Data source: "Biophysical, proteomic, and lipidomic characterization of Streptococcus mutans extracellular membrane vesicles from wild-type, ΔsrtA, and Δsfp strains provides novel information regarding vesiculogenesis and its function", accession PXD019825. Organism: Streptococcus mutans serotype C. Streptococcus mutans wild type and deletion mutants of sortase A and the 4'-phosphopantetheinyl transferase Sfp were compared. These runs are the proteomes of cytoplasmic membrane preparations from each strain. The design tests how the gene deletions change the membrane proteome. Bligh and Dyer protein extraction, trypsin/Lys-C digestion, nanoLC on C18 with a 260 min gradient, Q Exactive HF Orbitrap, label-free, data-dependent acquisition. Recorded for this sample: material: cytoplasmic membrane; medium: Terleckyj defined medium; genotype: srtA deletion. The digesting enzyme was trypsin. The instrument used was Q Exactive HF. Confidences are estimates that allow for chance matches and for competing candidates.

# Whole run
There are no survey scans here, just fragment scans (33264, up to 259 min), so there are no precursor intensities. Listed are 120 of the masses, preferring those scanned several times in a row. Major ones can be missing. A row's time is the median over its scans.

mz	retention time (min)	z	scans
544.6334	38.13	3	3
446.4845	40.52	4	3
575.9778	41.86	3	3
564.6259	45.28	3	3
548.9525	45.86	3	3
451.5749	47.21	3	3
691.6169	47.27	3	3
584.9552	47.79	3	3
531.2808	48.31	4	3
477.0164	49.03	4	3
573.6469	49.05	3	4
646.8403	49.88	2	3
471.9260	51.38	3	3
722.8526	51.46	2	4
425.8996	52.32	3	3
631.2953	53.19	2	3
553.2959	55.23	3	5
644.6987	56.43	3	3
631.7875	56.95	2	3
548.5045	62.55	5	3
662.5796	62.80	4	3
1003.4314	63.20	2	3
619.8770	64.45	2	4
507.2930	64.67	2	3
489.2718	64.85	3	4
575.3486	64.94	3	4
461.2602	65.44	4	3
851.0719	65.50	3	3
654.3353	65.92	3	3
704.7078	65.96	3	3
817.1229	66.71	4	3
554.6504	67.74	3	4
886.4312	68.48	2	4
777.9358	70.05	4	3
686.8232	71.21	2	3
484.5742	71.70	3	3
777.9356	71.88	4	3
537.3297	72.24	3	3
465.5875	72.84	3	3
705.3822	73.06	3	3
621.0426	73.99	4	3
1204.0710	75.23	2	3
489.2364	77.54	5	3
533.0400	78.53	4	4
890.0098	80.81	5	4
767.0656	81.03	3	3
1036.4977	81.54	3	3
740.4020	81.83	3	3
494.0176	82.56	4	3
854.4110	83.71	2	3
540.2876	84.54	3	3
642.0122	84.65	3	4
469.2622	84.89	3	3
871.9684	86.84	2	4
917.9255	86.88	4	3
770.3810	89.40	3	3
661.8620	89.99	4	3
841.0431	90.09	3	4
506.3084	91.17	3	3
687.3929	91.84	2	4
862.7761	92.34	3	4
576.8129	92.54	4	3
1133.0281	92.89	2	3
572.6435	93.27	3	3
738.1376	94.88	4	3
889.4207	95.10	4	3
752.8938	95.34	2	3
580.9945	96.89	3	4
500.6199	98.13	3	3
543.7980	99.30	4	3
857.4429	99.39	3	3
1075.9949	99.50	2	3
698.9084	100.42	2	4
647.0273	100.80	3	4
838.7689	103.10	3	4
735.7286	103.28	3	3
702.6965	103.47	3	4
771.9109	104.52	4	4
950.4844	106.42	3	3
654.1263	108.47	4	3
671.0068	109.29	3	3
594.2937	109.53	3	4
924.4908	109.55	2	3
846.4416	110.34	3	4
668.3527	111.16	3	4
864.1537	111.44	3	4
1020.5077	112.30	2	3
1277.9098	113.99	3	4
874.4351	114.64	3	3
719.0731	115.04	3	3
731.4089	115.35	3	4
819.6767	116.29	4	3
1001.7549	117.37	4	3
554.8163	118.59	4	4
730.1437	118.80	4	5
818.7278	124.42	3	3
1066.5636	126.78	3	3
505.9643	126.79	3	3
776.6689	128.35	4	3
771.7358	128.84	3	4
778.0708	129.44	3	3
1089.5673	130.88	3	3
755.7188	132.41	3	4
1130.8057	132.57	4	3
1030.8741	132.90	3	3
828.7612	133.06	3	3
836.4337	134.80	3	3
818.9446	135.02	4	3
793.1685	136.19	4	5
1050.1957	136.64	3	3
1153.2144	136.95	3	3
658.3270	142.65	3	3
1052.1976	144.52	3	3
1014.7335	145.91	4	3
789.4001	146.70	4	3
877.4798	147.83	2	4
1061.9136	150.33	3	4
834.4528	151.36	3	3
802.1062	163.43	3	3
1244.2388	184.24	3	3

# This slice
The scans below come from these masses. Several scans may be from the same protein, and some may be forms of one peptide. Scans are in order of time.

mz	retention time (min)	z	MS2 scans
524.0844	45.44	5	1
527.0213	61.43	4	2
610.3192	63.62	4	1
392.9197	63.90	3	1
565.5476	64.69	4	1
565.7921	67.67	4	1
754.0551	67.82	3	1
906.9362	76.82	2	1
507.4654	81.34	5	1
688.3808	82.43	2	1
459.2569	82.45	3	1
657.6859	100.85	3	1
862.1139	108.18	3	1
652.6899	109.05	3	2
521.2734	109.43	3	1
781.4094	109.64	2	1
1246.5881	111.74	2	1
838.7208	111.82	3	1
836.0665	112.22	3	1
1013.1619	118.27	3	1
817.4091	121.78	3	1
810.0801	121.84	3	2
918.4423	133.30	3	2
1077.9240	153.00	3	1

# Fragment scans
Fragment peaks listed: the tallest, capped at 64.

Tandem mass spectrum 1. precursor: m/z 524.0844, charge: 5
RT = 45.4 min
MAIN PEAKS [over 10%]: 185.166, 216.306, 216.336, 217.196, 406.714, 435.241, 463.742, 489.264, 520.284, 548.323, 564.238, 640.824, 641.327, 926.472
Annotation: 520.284 (y11^2+); 926.472 (y10); 185.166 (a2); 641.327 (b11^2+ M+1); 406.714 (y8^2+); 463.742 (y10^2+); 640.824 (b11^2+); 489.264 (y5)
Sequences that fit:
- IVKDNQIHM[Oxidation]ANLAIIGGHSVN[Deamidated]GVAK: low

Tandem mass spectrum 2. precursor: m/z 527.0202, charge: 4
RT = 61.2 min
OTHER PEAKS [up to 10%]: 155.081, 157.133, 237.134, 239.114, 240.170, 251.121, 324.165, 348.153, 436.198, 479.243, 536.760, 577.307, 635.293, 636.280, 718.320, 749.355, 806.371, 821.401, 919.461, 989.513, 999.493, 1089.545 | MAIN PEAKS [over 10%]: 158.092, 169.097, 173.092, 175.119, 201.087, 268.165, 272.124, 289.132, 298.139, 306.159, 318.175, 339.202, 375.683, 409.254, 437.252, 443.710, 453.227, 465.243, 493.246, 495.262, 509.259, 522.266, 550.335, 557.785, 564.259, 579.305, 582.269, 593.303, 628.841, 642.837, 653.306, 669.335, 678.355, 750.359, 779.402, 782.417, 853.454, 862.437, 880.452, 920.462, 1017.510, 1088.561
Annotation: 582.269 (y4); 453.227 (y3); 653.306 (y5); 593.303 (b11^2+); 175.119 (y1); 201.087 (int(AE)); 642.837 (b12^2+); 678.355 (b13^2+); 750.359 (y6); 169.097 (int(PA)); 306.159 (y2); 509.259 (b9^2+); 1017.510 (b9); 173.092 (int(AE-CO)); 564.259 (y4-H2O); 268.165 (int(PAV)); 437.252 (b4); 779.402 (b7); 289.132 (y2-NH3); 375.683 (y6^2+); 880.452 (b8); 339.202 (int(PAVA)); 550.335 (b5); 557.785 (b10^2+); 862.437 (b8-H2O); 1088.561 (y10); 920.462 (y8); 409.254 (a4); 298.139 (int(PAE)); 158.092 (y1-NH3); 999.493 (b9-H2O); 324.165 (int(SVH)); 821.401 (y7); 989.513 (a9); 239.114 (int(TH)); 635.293 (y5-H2O); 636.280 (y5-NH3); 436.198 (y3-NH3); 237.134 (int(VH)); 348.153 (int(AEF))
Sequences that fit:
- ISVHINDTHPAVAPAEFMR: very high

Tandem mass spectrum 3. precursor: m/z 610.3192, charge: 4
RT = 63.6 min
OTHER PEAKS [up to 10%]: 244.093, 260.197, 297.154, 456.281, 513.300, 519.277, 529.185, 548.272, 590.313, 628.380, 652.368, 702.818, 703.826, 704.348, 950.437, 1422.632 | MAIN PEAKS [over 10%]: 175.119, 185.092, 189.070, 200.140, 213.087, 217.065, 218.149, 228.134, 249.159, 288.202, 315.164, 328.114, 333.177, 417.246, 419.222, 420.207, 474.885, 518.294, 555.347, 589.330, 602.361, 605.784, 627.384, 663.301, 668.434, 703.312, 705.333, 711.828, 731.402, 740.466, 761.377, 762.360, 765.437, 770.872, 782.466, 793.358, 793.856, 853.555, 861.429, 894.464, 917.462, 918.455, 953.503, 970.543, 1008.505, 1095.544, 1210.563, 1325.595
Annotation: 711.828 (y12^2+); 602.361 (y5); 740.466 (b7); 288.202 (y2); 731.402 (y6); 894.464 (y7); 627.384 (b6); 853.555 (b8); 1095.544 (y9); 663.301 (y11^2+); 328.114 (int(PDD)); 1325.595 (y11); 1210.563 (y10); 417.246 (y3); 605.784 (y10^2+); 474.885 (y12^3+); 175.119 (y1); 213.087 (int(PD)); 703.312 (y12-NH3^2+); 185.092 (int(PD-CO)); 228.134 (int(NI)); 793.856 (y13^2+ M+1); 1008.505 (y8); 200.140 (int(NI-CO)); 793.358 (y13^2+); 315.164 (int(EGK)); 529.185 (int(PDDSN)); 1422.632 (y12); 702.818 (y12-H2O^2+); 297.154 (int(EGK-H2O)); 548.272 (y9^2+)
Sequences that fit:
- VKNITAILYPDDSNYEGKELR: very high

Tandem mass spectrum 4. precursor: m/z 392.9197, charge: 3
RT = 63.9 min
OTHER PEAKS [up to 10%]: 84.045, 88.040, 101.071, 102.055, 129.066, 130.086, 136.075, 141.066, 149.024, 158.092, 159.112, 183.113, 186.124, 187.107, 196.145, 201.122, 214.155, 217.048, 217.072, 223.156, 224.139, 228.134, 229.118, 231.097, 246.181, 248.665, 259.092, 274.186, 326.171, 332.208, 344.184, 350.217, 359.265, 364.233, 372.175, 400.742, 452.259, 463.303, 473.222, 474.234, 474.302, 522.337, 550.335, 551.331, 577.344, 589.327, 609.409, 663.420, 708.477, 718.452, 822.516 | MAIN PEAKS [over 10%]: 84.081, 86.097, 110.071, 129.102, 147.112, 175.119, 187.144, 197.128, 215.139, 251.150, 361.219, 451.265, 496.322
Annotation: 86.097 (imm. L/I); 110.071 (imm. H); 451.265 (b4-H2O); 84.081 (imm. K-NH3); 251.150 (int(LH)); 147.112 (y1); 129.102 (y1-H2O); 496.322 (y4); 609.409 (y5); 550.335 (b5-H2O); 84.045 (imm. Q-NH3); 223.156 (int(LH-CO)); 130.086 (y1-NH3); 228.134 (int(LN)); 350.217 (int(VLH)); 364.233 (int(LHI)); 214.155 (a2); 359.265 (y3); 101.071 (a1); 663.420 (b6-H2O); 224.139 (b2-H2O); 246.181 (y2); 400.742 (b7-H2O^2+); 822.516 (y7); 463.303 (int(VLHI)); 708.477 (y6); 248.665 (y4^2+)
Sequences that fit:
- QLLNVLHIVK: very high
Apparently also in the isolation window: TIEELDLSVR [z=3] - 175.119 (y1); 215.139 (b2); 274.186 (y2); 344.184 (b3); 361.219 (y3); 473.222 (b4); 474.302 (y4); 589.327 (y5)

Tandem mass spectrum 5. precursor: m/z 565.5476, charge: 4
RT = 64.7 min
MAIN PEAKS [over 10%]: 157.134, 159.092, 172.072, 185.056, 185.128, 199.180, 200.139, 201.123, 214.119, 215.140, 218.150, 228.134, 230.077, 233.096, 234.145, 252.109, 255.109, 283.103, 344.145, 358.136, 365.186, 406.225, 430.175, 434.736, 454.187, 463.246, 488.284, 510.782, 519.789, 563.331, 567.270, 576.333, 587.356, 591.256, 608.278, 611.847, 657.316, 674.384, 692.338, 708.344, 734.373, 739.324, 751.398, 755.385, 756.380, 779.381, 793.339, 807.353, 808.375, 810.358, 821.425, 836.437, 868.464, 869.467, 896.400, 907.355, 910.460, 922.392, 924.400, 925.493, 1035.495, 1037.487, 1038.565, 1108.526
Annotation: 925.493 (y10); 519.789 (y11^2+); 463.246 (y10^2+); 924.400 (b8); 674.384 (y7); 218.150 (y2); 157.134 (int(LA-CO)); 1038.565 (y11); 200.139 (y2-H2O); 172.072 (int(NG)); 1037.487 (b9); 608.278 (b5); 230.077 (b2); 406.225 (y8^2+); 576.333 (y12^2+); 810.358 (b7); 228.134 (int(NL)); 454.187 (int(HMAN)); 201.123 (y2-NH3); 869.467 (y9 M+1); 488.284 (y5); 868.464 (y9); 739.324 (b6); 611.847 (y13^2+); 185.128 (int(LA)); 587.356 (y6); 214.119 (int(VN)); 1108.526 (b10); 358.136 (b3); 252.109 (int(GGH)); 591.256 (b5-NH3); 793.339 (b7-NH3); 434.736 (y9^2+); 896.400 (a8); 510.782 (y11-H2O^2+)
Sequences that fit:
- DNQIHMANLAIIGGHSVNGVAK: very high

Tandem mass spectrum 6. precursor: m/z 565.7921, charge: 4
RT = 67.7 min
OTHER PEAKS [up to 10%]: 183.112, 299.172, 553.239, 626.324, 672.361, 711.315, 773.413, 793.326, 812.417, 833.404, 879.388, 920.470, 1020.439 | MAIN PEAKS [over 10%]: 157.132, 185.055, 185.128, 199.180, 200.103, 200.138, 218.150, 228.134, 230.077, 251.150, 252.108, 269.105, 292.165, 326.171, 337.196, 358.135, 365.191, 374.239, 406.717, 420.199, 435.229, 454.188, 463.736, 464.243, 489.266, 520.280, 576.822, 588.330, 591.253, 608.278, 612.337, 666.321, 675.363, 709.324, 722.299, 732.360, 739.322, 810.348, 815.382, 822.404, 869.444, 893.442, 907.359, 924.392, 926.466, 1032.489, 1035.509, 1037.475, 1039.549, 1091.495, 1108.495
Against scan 5, the neutral mass is about 0.98 Da heavier. Shared peaks include that scan's b2, b3, b5, b6, b7, b8, b9 and y2. Moved by the same mass, divided by the ion's charge: scan 5's y5 to 489.266, y6 to 588.330, y7 to 675.363, y8^2+ to 406.717, y9 to 869.444.
Annotation: 924.392 (b8); 520.280 (y11^2+); 926.466 (y10); 463.736 (y10^2+); 675.363 (y7); 489.266 (y5); 218.150 (y2); 907.359 (b8-NH3); 576.822 (y12^2+); 1039.549 (y11); 810.348 (b7); 374.239 (y4); 1037.475 (b9); 157.132 (int(LA-CO)); 612.337 (y13^2+); 608.278 (b5); 588.330 (y6); 230.077 (b2); 406.717 (y8^2+); 365.191 (int(IGGH)); 454.188 (b4-NH3); 228.134 (int(NL)); 739.322 (b6); 358.135 (b3); 185.128 (int(LA)); 435.229 (y9^2+); 869.444 (y9); 200.138 (y2-H2O); 1091.495 (b10-NH3); 252.108 (int(GGH)); 722.299 (b6-NH3); 269.105 (int(HM)); 251.150 (int(IH)); 591.253 (b5-NH3); 812.417 (y8); 299.172 (int(ANL)); 793.326 (b7-NH3); 1020.439 (b9-NH3)
Sequences that fit:
- DNQIHMANLAIIGGHSVN[Deamidated]GVAK: very high

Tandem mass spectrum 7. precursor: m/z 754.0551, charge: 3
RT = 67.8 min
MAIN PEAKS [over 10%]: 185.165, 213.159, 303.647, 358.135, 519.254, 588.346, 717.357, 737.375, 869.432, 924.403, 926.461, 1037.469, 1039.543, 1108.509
Same neutral mass as scan 6, at another charge and at about the same time. Shared peaks include scan 6's b3, b8, b9, y9, y10 and y11.
Annotation: 926.461 (y10); 1039.543 (y11); 924.403 (b8); 1108.509 (b10); 1037.469 (b9); 358.135 (b3); 519.254 (b9^2+); 869.432 (y9); 588.346 (y6)
Sequences that fit:
- DNQIHMANLAIIGGHSVN[Deamidated]GVAK: moderate

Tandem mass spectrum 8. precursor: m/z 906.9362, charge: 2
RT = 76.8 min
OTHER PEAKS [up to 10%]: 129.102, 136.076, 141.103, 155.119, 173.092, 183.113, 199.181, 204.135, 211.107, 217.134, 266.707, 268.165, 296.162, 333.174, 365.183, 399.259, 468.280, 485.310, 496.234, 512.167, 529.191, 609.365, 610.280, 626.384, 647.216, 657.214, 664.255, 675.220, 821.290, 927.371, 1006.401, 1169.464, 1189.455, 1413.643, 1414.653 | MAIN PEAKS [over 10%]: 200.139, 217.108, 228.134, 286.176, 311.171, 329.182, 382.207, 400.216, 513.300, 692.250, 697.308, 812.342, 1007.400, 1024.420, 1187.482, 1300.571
Annotation: 1024.420 (y9); 382.207 (b4-H2O); 200.139 (a2); 1187.482 (y10); 228.134 (b2); 311.171 (b3-H2O); 400.216 (b4); 1300.571 (y11); 513.300 (b5); 697.308 (y6); 286.176 (int(ITA)); 812.342 (y7); 692.250 (int(PDDSNY)); 329.182 (b3); 1007.400 (y9-NH3); 1414.653 (y12 M+1); 1413.643 (y12); 173.092 (int(TA)); 136.076 (imm. Y); 927.371 (y8); 496.234 (y4); 626.384 (b6); 1006.401 (y9-H2O); 211.107 (b2-NH3); 1169.464 (y10-H2O); 268.165 (int(ITA-H2O)); 610.280 (y5); 609.365 (b6-NH3); 129.102 (y1-H2O); 399.259 (int(ITAI)); 204.135 (y2); 333.174 (y3)
Sequences that fit:
- NITAILYPDDSNYEGK: very high

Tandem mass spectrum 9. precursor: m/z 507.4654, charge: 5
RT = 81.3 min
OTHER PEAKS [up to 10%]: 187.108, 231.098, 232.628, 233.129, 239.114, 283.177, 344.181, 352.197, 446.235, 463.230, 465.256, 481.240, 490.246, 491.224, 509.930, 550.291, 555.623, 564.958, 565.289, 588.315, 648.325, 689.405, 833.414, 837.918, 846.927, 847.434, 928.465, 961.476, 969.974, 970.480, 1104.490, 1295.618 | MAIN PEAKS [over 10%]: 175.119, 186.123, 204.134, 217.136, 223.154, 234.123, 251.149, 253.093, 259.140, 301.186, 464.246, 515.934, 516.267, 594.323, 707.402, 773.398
Annotation: 301.186 (y3); 251.149 (b2); 204.134 (y2); 464.246 (y4); 707.402 (b6); 773.398 (b13^2+); 516.267 (b13^3+ M+1); 515.934 (b13^3+); 594.323 (b5); 186.123 (y2-H2O); 253.093 (int(HD)); 223.154 (a2); 352.197 (b3); 970.480 (y16^2+); 847.434 (b14^2+ M+1); 231.098 (int(TE)); 565.289 (b14^3+ M+1); 232.628 (y4^2+); 846.927 (b14^2+); 344.181 (int(TEL)); 564.958 (b14^3+); 481.240 (b4); 239.114 (int(HT)); 969.974 (b16-H2O^2+); 928.465 (b15^2+); 961.476 (y16-H2O^2+); 837.918 (b14-H2O^2+); 283.177 (y3-H2O); 463.230 (b4-H2O); 187.108 (y2-NH3); 689.405 (b6-H2O)
Sequences that fit:
- LHTELLKEDTLHDFYTLYPGK: very high

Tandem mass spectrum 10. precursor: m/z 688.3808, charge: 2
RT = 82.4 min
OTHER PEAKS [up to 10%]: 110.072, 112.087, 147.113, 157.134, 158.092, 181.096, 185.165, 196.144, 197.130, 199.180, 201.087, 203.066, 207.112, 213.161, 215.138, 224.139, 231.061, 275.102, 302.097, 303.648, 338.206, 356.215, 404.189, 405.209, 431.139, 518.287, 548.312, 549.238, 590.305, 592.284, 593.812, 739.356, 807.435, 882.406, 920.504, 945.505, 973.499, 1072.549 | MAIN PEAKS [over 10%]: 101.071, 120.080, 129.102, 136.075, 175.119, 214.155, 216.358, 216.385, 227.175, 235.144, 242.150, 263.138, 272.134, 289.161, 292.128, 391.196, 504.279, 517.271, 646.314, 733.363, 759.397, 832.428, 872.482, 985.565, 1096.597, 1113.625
Annotation: 872.482 (y7); 759.397 (y6); 289.161 (y2); 136.075 (imm. Y); 985.565 (y8); 391.196 (b3); 235.144 (a2); 101.071 (imm. Q); 646.314 (y5); 292.128 (int(YQ)); 263.138 (b2); 1113.625 (y9); 517.271 (y4); 175.119 (y1); 214.155 (int(QI-CO)); 504.279 (b4); 272.134 (y2-NH3); 1096.597 (y9-NH3); 242.150 (int(QI)); 227.175 (int(II)); 158.092 (y1-NH3); 404.189 (y3); 405.209 (int(YQI)); 112.087 (imm. R-NH3); 199.180 (int(II-CO)); 548.312 (y9-H2O^2+); 338.206 (int(ILE-H2O)); 356.215 (int(ILE))
Sequences that fit:
- VYQIILEIDNR: very high

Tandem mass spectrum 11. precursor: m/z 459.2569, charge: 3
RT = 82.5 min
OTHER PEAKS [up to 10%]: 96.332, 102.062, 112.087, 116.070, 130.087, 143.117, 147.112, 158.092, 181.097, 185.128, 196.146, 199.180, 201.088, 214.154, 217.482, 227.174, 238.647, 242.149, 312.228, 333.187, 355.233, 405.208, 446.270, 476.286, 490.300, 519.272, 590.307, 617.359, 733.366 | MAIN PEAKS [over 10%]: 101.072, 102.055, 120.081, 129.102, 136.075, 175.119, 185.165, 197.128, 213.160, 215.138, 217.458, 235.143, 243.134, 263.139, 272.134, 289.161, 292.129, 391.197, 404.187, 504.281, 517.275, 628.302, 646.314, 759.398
Same neutral mass as scan 10, in a different charge state and at about the same time. Recurring here: scan 10's b3, b4, y1, y2, y3, y4, y5 and y6.
Annotation: 289.161 (y2); 391.197 (b3); 646.314 (y5); 517.275 (y4); 136.075 (imm. Y); 759.398 (y6); 175.119 (y1); 404.187 (y3); 504.281 (b4); 292.129 (int(YQ)); 101.072 (imm. Q); 272.134 (y2-NH3); 102.055 (imm. E); 263.139 (b2); 235.143 (a2); 243.134 (int(LE)); 215.138 (int(LE-CO)); 628.302 (y5-H2O); 242.149 (int(QI)); 158.092 (y1-NH3); 199.180 (int(II-CO)); 214.154 (int(QI-CO)); 476.286 (a4); 617.359 (b5); 227.174 (int(II)); 112.087 (imm. R-NH3); 355.233 (int(QII))
Sequences that fit:
- VYQIILEIDNR: very high

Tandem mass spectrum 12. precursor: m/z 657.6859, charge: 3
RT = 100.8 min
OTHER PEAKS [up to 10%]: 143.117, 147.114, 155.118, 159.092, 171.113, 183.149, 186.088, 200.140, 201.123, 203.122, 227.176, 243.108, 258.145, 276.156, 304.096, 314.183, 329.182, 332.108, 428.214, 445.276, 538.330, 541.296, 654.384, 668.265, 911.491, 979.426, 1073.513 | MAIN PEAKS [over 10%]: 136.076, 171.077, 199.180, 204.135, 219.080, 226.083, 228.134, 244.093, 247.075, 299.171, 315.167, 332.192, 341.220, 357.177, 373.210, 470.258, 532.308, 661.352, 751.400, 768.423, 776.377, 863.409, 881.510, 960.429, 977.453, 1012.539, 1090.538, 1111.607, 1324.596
Annotation: 977.453 (y9); 199.180 (a2); 881.510 (b8); 228.134 (int(IN)); 768.423 (b7); 863.409 (y8); 532.308 (y5); 960.429 (y9-NH3); 204.135 (y2); 661.352 (y6); 751.400 (y14^2+); 357.177 (int(INE)); 1090.538 (y10); 244.093 (int(NE)); 226.083 (int(NE-H2O)); 470.258 (b4); 332.192 (y3); 341.220 (b3); 315.167 (y3-NH3); 776.377 (y7); 299.171 (int(LAN)); 314.183 (y3-H2O); 147.114 (y1); 258.145 (y5-NH3^2+); 329.182 (int(SLQ)); 428.214 (int(NELA)); 200.140 (int(IN-CO)); 445.276 (y4); 654.384 (b6); 201.123 (int(SL)); 1073.513 (y10-NH3); 332.108 (int(SDE)); 186.088 (int(AN)); 227.176 (b2)
Sequences that fit:
- IINELANLINSDESLQGK: very high

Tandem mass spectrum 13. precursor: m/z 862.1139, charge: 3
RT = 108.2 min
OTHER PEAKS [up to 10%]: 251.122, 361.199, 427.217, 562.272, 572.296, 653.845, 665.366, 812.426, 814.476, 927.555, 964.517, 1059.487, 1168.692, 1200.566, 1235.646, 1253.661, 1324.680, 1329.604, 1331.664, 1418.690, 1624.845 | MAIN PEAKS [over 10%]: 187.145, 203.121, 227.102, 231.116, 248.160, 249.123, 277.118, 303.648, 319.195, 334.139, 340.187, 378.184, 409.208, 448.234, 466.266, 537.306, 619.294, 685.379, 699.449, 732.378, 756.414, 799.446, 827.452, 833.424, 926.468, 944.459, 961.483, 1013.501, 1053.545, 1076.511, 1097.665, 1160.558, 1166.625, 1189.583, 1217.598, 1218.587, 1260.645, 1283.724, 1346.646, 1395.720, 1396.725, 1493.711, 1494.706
Annotation: 827.452 (b7); 1076.511 (y9); 619.294 (y5); 1053.545 (b9); 1189.583 (y10); 756.414 (b6); 732.378 (y6); 227.102 (int(PE)); 961.483 (y8); 833.424 (y7); 1260.645 (y11); 685.379 (b5); 1166.625 (b10); 1396.725 (b13 M+1); 340.187 (int(PEL)); 944.459 (y8-NH3); 1395.720 (b13); 448.234 (y3); 562.272 (y4); 812.426 (b15^2+); 1418.690 (y13); 361.199 (y2); 1235.646 (b11-H2O); 572.296 (b4); 1331.664 (y12); 653.845 (b12-H2O^2+); 427.217 (int(PELS)); 1059.487 (y9-NH3); 1253.661 (b11)
Sequences that fit:
- RWTQIAAPELSAALDQTIGNSWR: very high

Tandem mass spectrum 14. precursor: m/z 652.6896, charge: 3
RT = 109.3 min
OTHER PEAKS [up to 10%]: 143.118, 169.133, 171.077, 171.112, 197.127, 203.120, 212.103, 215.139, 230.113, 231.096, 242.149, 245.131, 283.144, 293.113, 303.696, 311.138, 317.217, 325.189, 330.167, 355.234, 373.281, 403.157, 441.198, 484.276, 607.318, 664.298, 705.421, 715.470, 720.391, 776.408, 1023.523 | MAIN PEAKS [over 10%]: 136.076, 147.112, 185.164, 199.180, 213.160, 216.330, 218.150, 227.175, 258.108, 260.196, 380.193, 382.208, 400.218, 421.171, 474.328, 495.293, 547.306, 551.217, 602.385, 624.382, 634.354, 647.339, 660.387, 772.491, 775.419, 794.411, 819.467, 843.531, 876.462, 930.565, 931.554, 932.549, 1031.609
Annotation: 772.491 (y7); 199.180 (a2); 136.076 (imm. Y); 843.531 (y8); 930.565 (y9); 227.175 (b2); 794.411 (b6); 421.171 (int(QEY)); 1031.609 (y10); 147.112 (y1); 260.196 (y2); 474.328 (y4); 602.385 (y5); 258.108 (int(QE)); 647.339 (b5); 400.218 (int(GLQT)); 230.113 (int(QT)); 212.103 (int(QT-H2O)); 484.276 (b4); 283.144 (int(YF-CO)); 355.234 (b3); 715.470 (y6); 242.149 (int(IQ)); 293.113 (int(EY)); 143.118 (int(GL-CO)); 373.281 (y3); 311.138 (int(YF)); 171.112 (int(GL)); 197.127 (int(TI-H2O)); 215.139 (int(TI))
Sequences that fit:
- LIQEYFMTSAGLQTIIK: very high

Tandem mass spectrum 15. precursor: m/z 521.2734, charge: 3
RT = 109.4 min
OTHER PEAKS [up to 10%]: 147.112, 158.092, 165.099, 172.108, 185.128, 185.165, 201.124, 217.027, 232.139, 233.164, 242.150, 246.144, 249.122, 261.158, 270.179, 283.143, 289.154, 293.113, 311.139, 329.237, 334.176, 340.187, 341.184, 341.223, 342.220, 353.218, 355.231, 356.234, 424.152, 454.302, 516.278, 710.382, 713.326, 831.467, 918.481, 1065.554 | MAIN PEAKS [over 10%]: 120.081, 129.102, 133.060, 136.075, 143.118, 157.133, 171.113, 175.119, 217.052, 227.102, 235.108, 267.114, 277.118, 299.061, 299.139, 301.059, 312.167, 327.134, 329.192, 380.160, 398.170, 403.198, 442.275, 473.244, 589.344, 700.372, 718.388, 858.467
Annotation: 329.192 (y3); 136.075 (imm. Y); 120.081 (imm. F); 589.344 (y5); 718.388 (y6); 442.275 (y4); 312.167 (y3-NH3); 175.119 (y1); 171.113 (b2); 235.108 (int(AY)); 299.139 (int(YY-CO)); 398.170 (int(AYY)); 327.134 (int(YY)); 143.118 (a2); 277.118 (int(EF)); 700.372 (y6-H2O); 233.164 (int(FL-CO)); 165.099 (y3^2+); 831.467 (y7); 249.122 (int(EF-CO)); 334.176 (b3); 311.139 (int(YF)); 283.143 (int(YF-CO)); 1065.554 (y9); 232.139 (y2); 713.326 (b6-H2O); 261.158 (int(FL)); 158.092 (y1-NH3); 201.124 (int(SI))
Sequences that fit:
- VAYYFSIEFLPGR: very high

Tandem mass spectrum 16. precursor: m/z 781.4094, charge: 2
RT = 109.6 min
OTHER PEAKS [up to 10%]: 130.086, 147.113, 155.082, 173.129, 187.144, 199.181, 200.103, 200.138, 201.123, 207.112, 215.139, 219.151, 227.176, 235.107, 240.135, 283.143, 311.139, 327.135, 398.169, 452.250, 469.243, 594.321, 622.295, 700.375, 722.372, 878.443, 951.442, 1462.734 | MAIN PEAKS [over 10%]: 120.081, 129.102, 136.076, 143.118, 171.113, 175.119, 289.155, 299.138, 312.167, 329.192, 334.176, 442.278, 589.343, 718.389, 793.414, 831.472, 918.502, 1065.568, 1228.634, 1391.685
Same neutral mass as scan 15, at another charge and at about the same time. The peaks in common include scan 15's b3, y1, y3, y4, y5, y6, y7 and y9.
Annotation: 136.076 (imm. Y); 1065.568 (y9); 918.502 (y8); 329.192 (y3); 1228.634 (y10); 718.389 (y6); 589.343 (y5); 334.176 (b3); 299.138 (int(YY-CO)); 831.472 (y7); 120.081 (imm. F); 171.113 (b2); 1391.685 (y11); 442.278 (y4); 143.118 (a2); 175.119 (y1); 312.167 (y3-NH3); 235.107 (int(AY)); 398.169 (int(AYY)); 283.143 (int(YF-CO)); 327.135 (int(YY)); 311.139 (int(YF)); 700.375 (y6-H2O); 173.129 (int(SI-CO)); 207.112 (int(AY-CO)); 1462.734 (y12); 155.082 (int(PG)); 201.123 (int(SI))
Sequences that fit:
- VAYYFSIEFLPGR: very high

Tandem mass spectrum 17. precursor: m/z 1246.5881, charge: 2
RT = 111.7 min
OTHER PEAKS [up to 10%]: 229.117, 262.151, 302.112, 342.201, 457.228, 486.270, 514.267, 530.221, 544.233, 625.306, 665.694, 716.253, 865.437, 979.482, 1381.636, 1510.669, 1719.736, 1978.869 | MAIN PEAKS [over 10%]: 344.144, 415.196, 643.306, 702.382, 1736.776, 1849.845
Annotation: 1736.776 (y14); 415.196 (b3); 702.382 (y6); 1849.845 (y15); 643.306 (b5); 344.144 (int(DVE)); 1510.669 (y12); 457.228 (int(DVEI)); 530.221 (int(WDVE)); 302.112 (int(WD)); 979.482 (y8); 865.437 (y7); 1719.736 (y14-NH3); 1381.636 (y11); 342.201 (int(VEI)); 514.267 (b4); 262.151 (y2); 486.270 (y4-H2O); 229.117 (int(VE))
Sequences that fit:
- LWDVEIPEEC[Carbamidomethyl]ELNYPTLESR: very high

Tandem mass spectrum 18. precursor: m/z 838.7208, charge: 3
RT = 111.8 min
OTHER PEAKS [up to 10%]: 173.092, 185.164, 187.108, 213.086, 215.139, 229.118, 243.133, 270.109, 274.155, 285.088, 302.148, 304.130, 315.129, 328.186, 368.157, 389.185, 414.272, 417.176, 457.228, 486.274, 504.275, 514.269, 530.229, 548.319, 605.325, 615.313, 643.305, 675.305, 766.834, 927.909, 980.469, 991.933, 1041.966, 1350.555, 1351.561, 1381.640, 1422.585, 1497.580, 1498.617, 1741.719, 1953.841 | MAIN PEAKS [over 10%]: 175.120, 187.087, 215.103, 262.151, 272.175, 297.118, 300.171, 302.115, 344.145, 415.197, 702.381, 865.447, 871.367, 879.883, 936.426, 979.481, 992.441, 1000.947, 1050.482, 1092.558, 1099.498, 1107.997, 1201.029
Relative to scan 17, the neutral mass is about 21.98 Da heavier. The peaks in common include that scan's b3, b4, b5, y2, y6, y7, y8 and y11.
Annotation: 1107.997 (y18^2+); 879.883 (y14^2+); 1000.947 (y16^2+); 1050.482 (y17^2+); 702.381 (y6); 415.197 (b3); 936.426 (y15^2+); 262.151 (y2); 272.175 (a2); 300.171 (b2); 302.115 (int(WD)); 979.481 (y8); 865.447 (y7); 992.441 (y16-NH3^2+); 1092.558 (y9); 871.367 (y14-NH3^2+); 344.145 (int(DVE)); 1201.029 (y19^2+); 215.103 (int(DV)); 175.120 (y1); 229.118 (int(VE)); 1422.585 (b11); 991.933 (y16-H2O^2+); 643.305 (b5); 1041.966 (y17-NH3^2+); 187.108 (int(DV-CO)); 1741.719 (y14-NH3); 615.313 (a5); 1381.640 (y11); 457.228 (int(DVEI)); 215.139 (int(TL)); 504.275 (y4); 514.269 (b4); 766.834 (y12^2+); 486.274 (y4-H2O); 605.325 (y5); 927.909 (y15-NH3^2+); 243.133 (int(EI))
Sequences that fit:
- LWDVEIPEEC[Carbamidomethyl]ELNYPTLESR, carrying a sodium ion in place of a proton (+21.982 Da) at an undetermined site: high

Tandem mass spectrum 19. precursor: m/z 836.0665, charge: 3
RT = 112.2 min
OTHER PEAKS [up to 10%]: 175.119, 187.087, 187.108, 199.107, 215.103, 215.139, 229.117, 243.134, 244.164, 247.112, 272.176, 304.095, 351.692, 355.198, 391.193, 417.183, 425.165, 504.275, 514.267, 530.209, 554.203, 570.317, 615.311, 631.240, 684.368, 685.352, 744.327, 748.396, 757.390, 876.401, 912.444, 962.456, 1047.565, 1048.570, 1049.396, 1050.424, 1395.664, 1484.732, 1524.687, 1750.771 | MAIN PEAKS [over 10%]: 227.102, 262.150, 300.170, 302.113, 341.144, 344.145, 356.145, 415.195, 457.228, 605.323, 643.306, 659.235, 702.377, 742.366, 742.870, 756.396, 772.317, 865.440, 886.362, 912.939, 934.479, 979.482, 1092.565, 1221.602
Relative to scan 17, the neutral mass is about 14.02 Da heavier. Recurring here: that scan's b3, b4, b5, y2, y6, y7 and y8. Shifted by that mass: that scan's y11 to 1395.664, y12 to 1524.687.
Annotation: 702.377 (y6); 979.482 (y8); 865.440 (y7); 415.195 (b3); 356.145 (int(PEE)); 262.150 (y2); 1092.565 (y9); 227.102 (int(PE)); 643.306 (b5); 659.235 (int(PEEC[Propionamide]E)); 344.145 (int(DVE)); 457.228 (int(DVEI)); 300.170 (b2); 605.323 (y5); 772.317 (int(PEEC[Propionamide]EL)); 302.113 (int(WD)); 756.396 (b6); 1221.602 (y10); 272.176 (a2); 199.107 (int(PT)); 391.193 (y3); 1395.664 (y11); 504.275 (y4); 229.117 (int(VE)); 351.692 (y6^2+); 304.095 (int(EC[Propionamide])); 175.119 (y1); 685.352 (y6-NH3); 1524.687 (y12); 962.456 (y8-NH3); 215.103 (int(DV)); 215.139 (int(TL)); 615.311 (a5); 514.267 (b4); 187.108 (int(DV-CO)); 243.134 (int(EI)); 684.368 (y6-H2O); 417.183 (int(C[Propionamide]EL))
Sequences that fit:
- LWDVEIPEEC[Propionamide]ELNYPTLESR: high

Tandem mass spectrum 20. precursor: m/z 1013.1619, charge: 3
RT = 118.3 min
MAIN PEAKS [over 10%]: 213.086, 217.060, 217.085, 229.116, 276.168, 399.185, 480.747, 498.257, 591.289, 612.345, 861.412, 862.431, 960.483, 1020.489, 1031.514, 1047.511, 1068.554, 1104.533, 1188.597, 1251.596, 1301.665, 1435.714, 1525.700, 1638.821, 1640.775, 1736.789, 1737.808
Annotation: 1301.665 (b11); 861.412 (y7); 1104.533 (y10); 960.483 (b8); 1736.789 (y15); 1251.596 (y11); 1188.597 (b10); 276.168 (y2); 213.086 (int(PD)); 591.289 (y4); 480.747 (b8^2+); 612.345 (b5); 1047.511 (y9); 229.116 (int(VE))
Sequences that fit:
- QRIVDGYQVELPDSWFGSVGNVWETR: high

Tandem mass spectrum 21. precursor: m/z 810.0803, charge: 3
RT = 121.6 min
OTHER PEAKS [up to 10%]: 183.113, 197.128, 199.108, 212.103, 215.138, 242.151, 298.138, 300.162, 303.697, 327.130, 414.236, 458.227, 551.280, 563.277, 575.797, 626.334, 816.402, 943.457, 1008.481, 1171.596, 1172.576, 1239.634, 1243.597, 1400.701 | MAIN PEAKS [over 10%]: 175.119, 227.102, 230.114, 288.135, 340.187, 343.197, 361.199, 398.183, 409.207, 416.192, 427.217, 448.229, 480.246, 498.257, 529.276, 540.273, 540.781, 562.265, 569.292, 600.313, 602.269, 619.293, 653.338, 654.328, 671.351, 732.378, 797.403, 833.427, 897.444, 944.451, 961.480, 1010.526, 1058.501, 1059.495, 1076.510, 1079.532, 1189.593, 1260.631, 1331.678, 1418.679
Compared with scan 13, the neutral mass is about 156.10 Da lighter. Recurring here: that scan's y5, y6, y7, y8, y9, y10, y11 and y12. Moved by the same mass: scan 13's b4 to 416.192 (b3 here), b5 to 529.276 (b4 here), b6 to 600.313 (b5 here), b7 to 671.351 (b6 here), b9 to 897.444 (b8 here).
Annotation: 619.293 (y5); 1076.510 (y9); 732.378 (y6); 833.427 (y7); 961.480 (y8); 1189.593 (y10); 671.351 (b6); 1260.631 (y11); 227.102 (int(PE)); 897.444 (b8); 600.313 (b5); 416.192 (b3); 944.451 (y8-NH3); 340.187 (int(PEL)); 175.119 (y1); 448.229 (y3); 529.276 (b4); 1059.495 (y9-H2O M+1); 398.183 (b3-H2O); 230.114 (int(TQ)); 653.338 (b6-H2O); 361.199 (y2); 1058.501 (y9-H2O); 602.269 (y5-NH3); 569.292 (int(PELSAA)); 288.135 (b2); 654.328 (b6-NH3); 1010.526 (b9); 343.197 (int(TQI)); 1331.678 (y12); 498.257 (int(PELSA)); 427.217 (int(PELS)); 816.402 (y7-NH3); 242.151 (int(QI)); 199.108 (int(PE-CO)); 414.236 (int(TQIA)); 1172.576 (y10-NH3); 1239.634 (b12); 197.128 (int(TI-H2O)); 215.138 (int(TI)); 1243.597 (y11-NH3); 1400.701 (y13-H2O); 212.103 (int(TQ-H2O)); 298.138 (int(APE))
Sequences that fit:
- WTQIAAPELSAALDQTIGNSWR: very high

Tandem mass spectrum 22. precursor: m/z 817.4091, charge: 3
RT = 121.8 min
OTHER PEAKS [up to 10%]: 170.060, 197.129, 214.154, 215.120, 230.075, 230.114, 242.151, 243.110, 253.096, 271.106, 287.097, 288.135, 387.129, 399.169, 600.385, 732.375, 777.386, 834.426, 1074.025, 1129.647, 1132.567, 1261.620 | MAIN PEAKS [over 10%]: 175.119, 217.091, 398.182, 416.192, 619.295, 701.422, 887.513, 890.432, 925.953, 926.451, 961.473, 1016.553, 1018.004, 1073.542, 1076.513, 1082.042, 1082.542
Compared with scan 21, the neutral mass is about 21.99 Da heavier. Shared peaks include scan 21's b2, b3, y1, y5, y6, y8 and y9. Shifted by that mass: that scan's b12 to 1261.620.
Annotation: 961.473 (y8); 890.432 (y16^2+); 1018.004 (y19^2+); 1082.542 (y20^2+ M+1); 926.451 (y17^2+ M+1); 925.953 (y17^2+); 1082.042 (y20^2+); 175.119 (y1); 1073.542 (y20-NH3^2+); 619.295 (y5); 1076.513 (y9); 398.182 (b3-H2O); 416.192 (b3); 230.114 (int(TQ)); 732.375 (y6); 1132.567 (y21^2+); 288.135 (b2); 399.169 (b3-NH3); 1261.620 (b12); 242.151 (int(QI)); 214.154 (int(QI-CO))
Sequences that fit:
- WTQIAAPELSAALDQTIGNSWR with a sodium ion in place of a proton (+21.982 Da) (unlocalised): high

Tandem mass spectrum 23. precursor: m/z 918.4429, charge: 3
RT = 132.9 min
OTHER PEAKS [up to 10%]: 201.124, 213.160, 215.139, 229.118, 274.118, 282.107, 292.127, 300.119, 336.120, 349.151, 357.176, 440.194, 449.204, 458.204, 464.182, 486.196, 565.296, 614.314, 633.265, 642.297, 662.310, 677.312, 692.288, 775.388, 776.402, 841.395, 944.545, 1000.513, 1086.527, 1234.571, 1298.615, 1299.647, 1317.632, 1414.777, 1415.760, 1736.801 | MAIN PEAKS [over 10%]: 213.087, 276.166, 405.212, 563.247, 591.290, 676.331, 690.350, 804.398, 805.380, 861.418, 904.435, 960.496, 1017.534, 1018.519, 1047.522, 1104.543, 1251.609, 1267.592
Compared with scan 20, this peptide measures about 284.16 Da lighter. Recurring here: that scan's y2, y4, y7, y9, y10, y11 and y15. Shifted by that mass: scan 20's b8 to 676.331 (b6 here), b10 to 904.435 (b8 here).
Annotation: 1104.543 (y10); 861.418 (y7); 1251.609 (y11); 591.290 (y4); 960.496 (y8); 1017.534 (b9); 276.166 (y2); 1047.522 (y9); 804.398 (y6); 904.435 (b8); 676.331 (b6); 690.350 (y5); 405.212 (y3); 213.087 (int(PD)); 300.119 (int(PDS)); 274.118 (int(SW)); 1086.527 (y10-H2O); 282.107 (int(PDS-H2O)); 213.160 (b2); 336.120 (int(DGY)); 1298.615 (b12-H2O); 486.196 (int(PDSW)); 1736.801 (y15); 775.388 (b7); 349.151 (int(GYQ)); 357.176 (int(QVE)); 292.127 (int(YQ)); 201.124 (int(VE-CO)); 229.118 (int(VE)); 1234.571 (y11-NH3); 1000.513 (b9-NH3); 633.265 (int(PDSWF))
Sequences that fit:
- IVDGYQVELPDSWFGSVGNVWETR: very high

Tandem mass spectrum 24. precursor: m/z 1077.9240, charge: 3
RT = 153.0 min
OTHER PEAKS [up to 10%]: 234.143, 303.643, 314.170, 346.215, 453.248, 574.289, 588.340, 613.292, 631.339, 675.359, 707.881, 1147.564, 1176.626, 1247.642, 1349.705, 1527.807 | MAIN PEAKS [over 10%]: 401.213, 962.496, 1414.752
Annotation: 1414.752 (y14); 346.215 (b3); 453.248 (int(PAANV)); 1147.564 (b10-H2O); 1349.705 (b12); 234.143 (y2); 707.881 (y14^2+); 314.170 (int(LAE)); 588.340 (b5)
Sequences that fit:
- VVFLENYNVSLAELIIPAANVSEQISLASK: low

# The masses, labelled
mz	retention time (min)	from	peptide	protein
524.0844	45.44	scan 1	IVKDNQIHM[Oxidation]ANLAIIGGHSVN[Deamidated]GVAK (uncertain)	Alpha-1,4 glucan phosphorylase (A0AAX1K3M9), if the peptide is right
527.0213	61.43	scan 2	ISVHINDTHPAVAPAEFMR	Alpha-1,4 glucan phosphorylase (A0AAX1K3M9)
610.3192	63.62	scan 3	VKNITAILYPDDSNYEGKELR	Alpha-1,4 glucan phosphorylase (A0AAX1K3M9)
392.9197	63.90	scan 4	QLLNVLHIVK	Alpha-1,4 glucan phosphorylase (A0AAX1K3M9)
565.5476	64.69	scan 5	DNQIHMANLAIIGGHSVNGVAK	Alpha-1,4 glucan phosphorylase (A0AAX1K3M9)
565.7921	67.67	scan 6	DNQIHMANLAIIGGHSVN[Deamidated]GVAK	Alpha-1,4 glucan phosphorylase (A0AAX1K3M9)
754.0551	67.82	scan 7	DNQIHMANLAIIGGHSVN[Deamidated]GVAK (uncertain)	Alpha-1,4 glucan phosphorylase (A0AAX1K3M9), if the peptide is right
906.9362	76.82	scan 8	NITAILYPDDSNYEGK	Alpha-1,4 glucan phosphorylase (A0AAX1K3M9)
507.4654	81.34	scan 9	LHTELLKEDTLHDFYTLYPGK	Alpha-1,4 glucan phosphorylase (A0AAX1K3M9)
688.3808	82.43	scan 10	VYQIILEIDNR	Alpha-1,4 glucan phosphorylase (A0AAX1K3M9)
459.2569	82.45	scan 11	VYQIILEIDNR	Alpha-1,4 glucan phosphorylase (A0AAX1K3M9)
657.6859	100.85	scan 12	IINELANLINSDESLQGK	Alpha-1,4 glucan phosphorylase (A0AAX1K3M9)
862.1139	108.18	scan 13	RWTQIAAPELSAALDQTIGNSWR	Alpha-1,4 glucan phosphorylase (A0AAX1K3M9)
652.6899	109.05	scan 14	LIQEYFMTSAGLQTIIK	Alpha-1,4 glucan phosphorylase (A0AAX1K3M9)
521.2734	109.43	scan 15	VAYYFSIEFLPGR	Alpha-1,4 glucan phosphorylase (A0AAX1K3M9)
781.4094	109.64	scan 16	VAYYFSIEFLPGR	Alpha-1,4 glucan phosphorylase (A0AAX1K3M9)
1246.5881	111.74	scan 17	LWDVEIPEEC[Carbamidomethyl]ELNYPTLESR	Alpha-1,4 glucan phosphorylase (A0AAX1K3M9)
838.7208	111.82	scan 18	LWDVEIPEEC[Carbamidomethyl]ELNYPTLESR plus a sodium ion in place of a proton (+21.982 Da), site not determined	Alpha-1,4 glucan phosphorylase (A0AAX1K3M9)
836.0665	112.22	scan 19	LWDVEIPEEC[Propionamide]ELNYPTLESR	Alpha-1,4 glucan phosphorylase (A0AAX1K3M9)
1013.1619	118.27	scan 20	QRIVDGYQVELPDSWFGSVGNVWETR	Alpha-1,4 glucan phosphorylase (A0AAX1K3M9)
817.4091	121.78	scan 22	WTQIAAPELSAALDQTIGNSWR + a sodium ion in place of a proton (+21.982 Da) (site open)	Alpha-1,4 glucan phosphorylase (A0AAX1K3M9)
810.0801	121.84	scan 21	WTQIAAPELSAALDQTIGNSWR	Alpha-1,4 glucan phosphorylase (A0AAX1K3M9)
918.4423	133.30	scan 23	IVDGYQVELPDSWFGSVGNVWETR	Alpha-1,4 glucan phosphorylase (A0AAX1K3M9)
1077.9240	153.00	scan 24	VVFLENYNVSLAELIIPAANVSEQISLASK (uncertain)	Alpha-1,4 glucan phosphorylase (A0AAX1K3M9), if the peptide is right

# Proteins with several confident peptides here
- Scans 2, 3, 4, 5, 6, 8, 9, 10, 11, 12, 13, 14, 15, 16, 17, 18, 19, 20, 21, 22 and 23: 15 peptides of Alpha-1,4 glucan phosphorylase (IGS65_001035, A0AAX1K3M9). These scans cover residues 62-74, 149-174, 230-249, 252-289, 305-323, 371-381, 404-446, 458-480, 544-553 and 590-607 of its 798 residues. Scans 1, 7 and 24 may belong here too.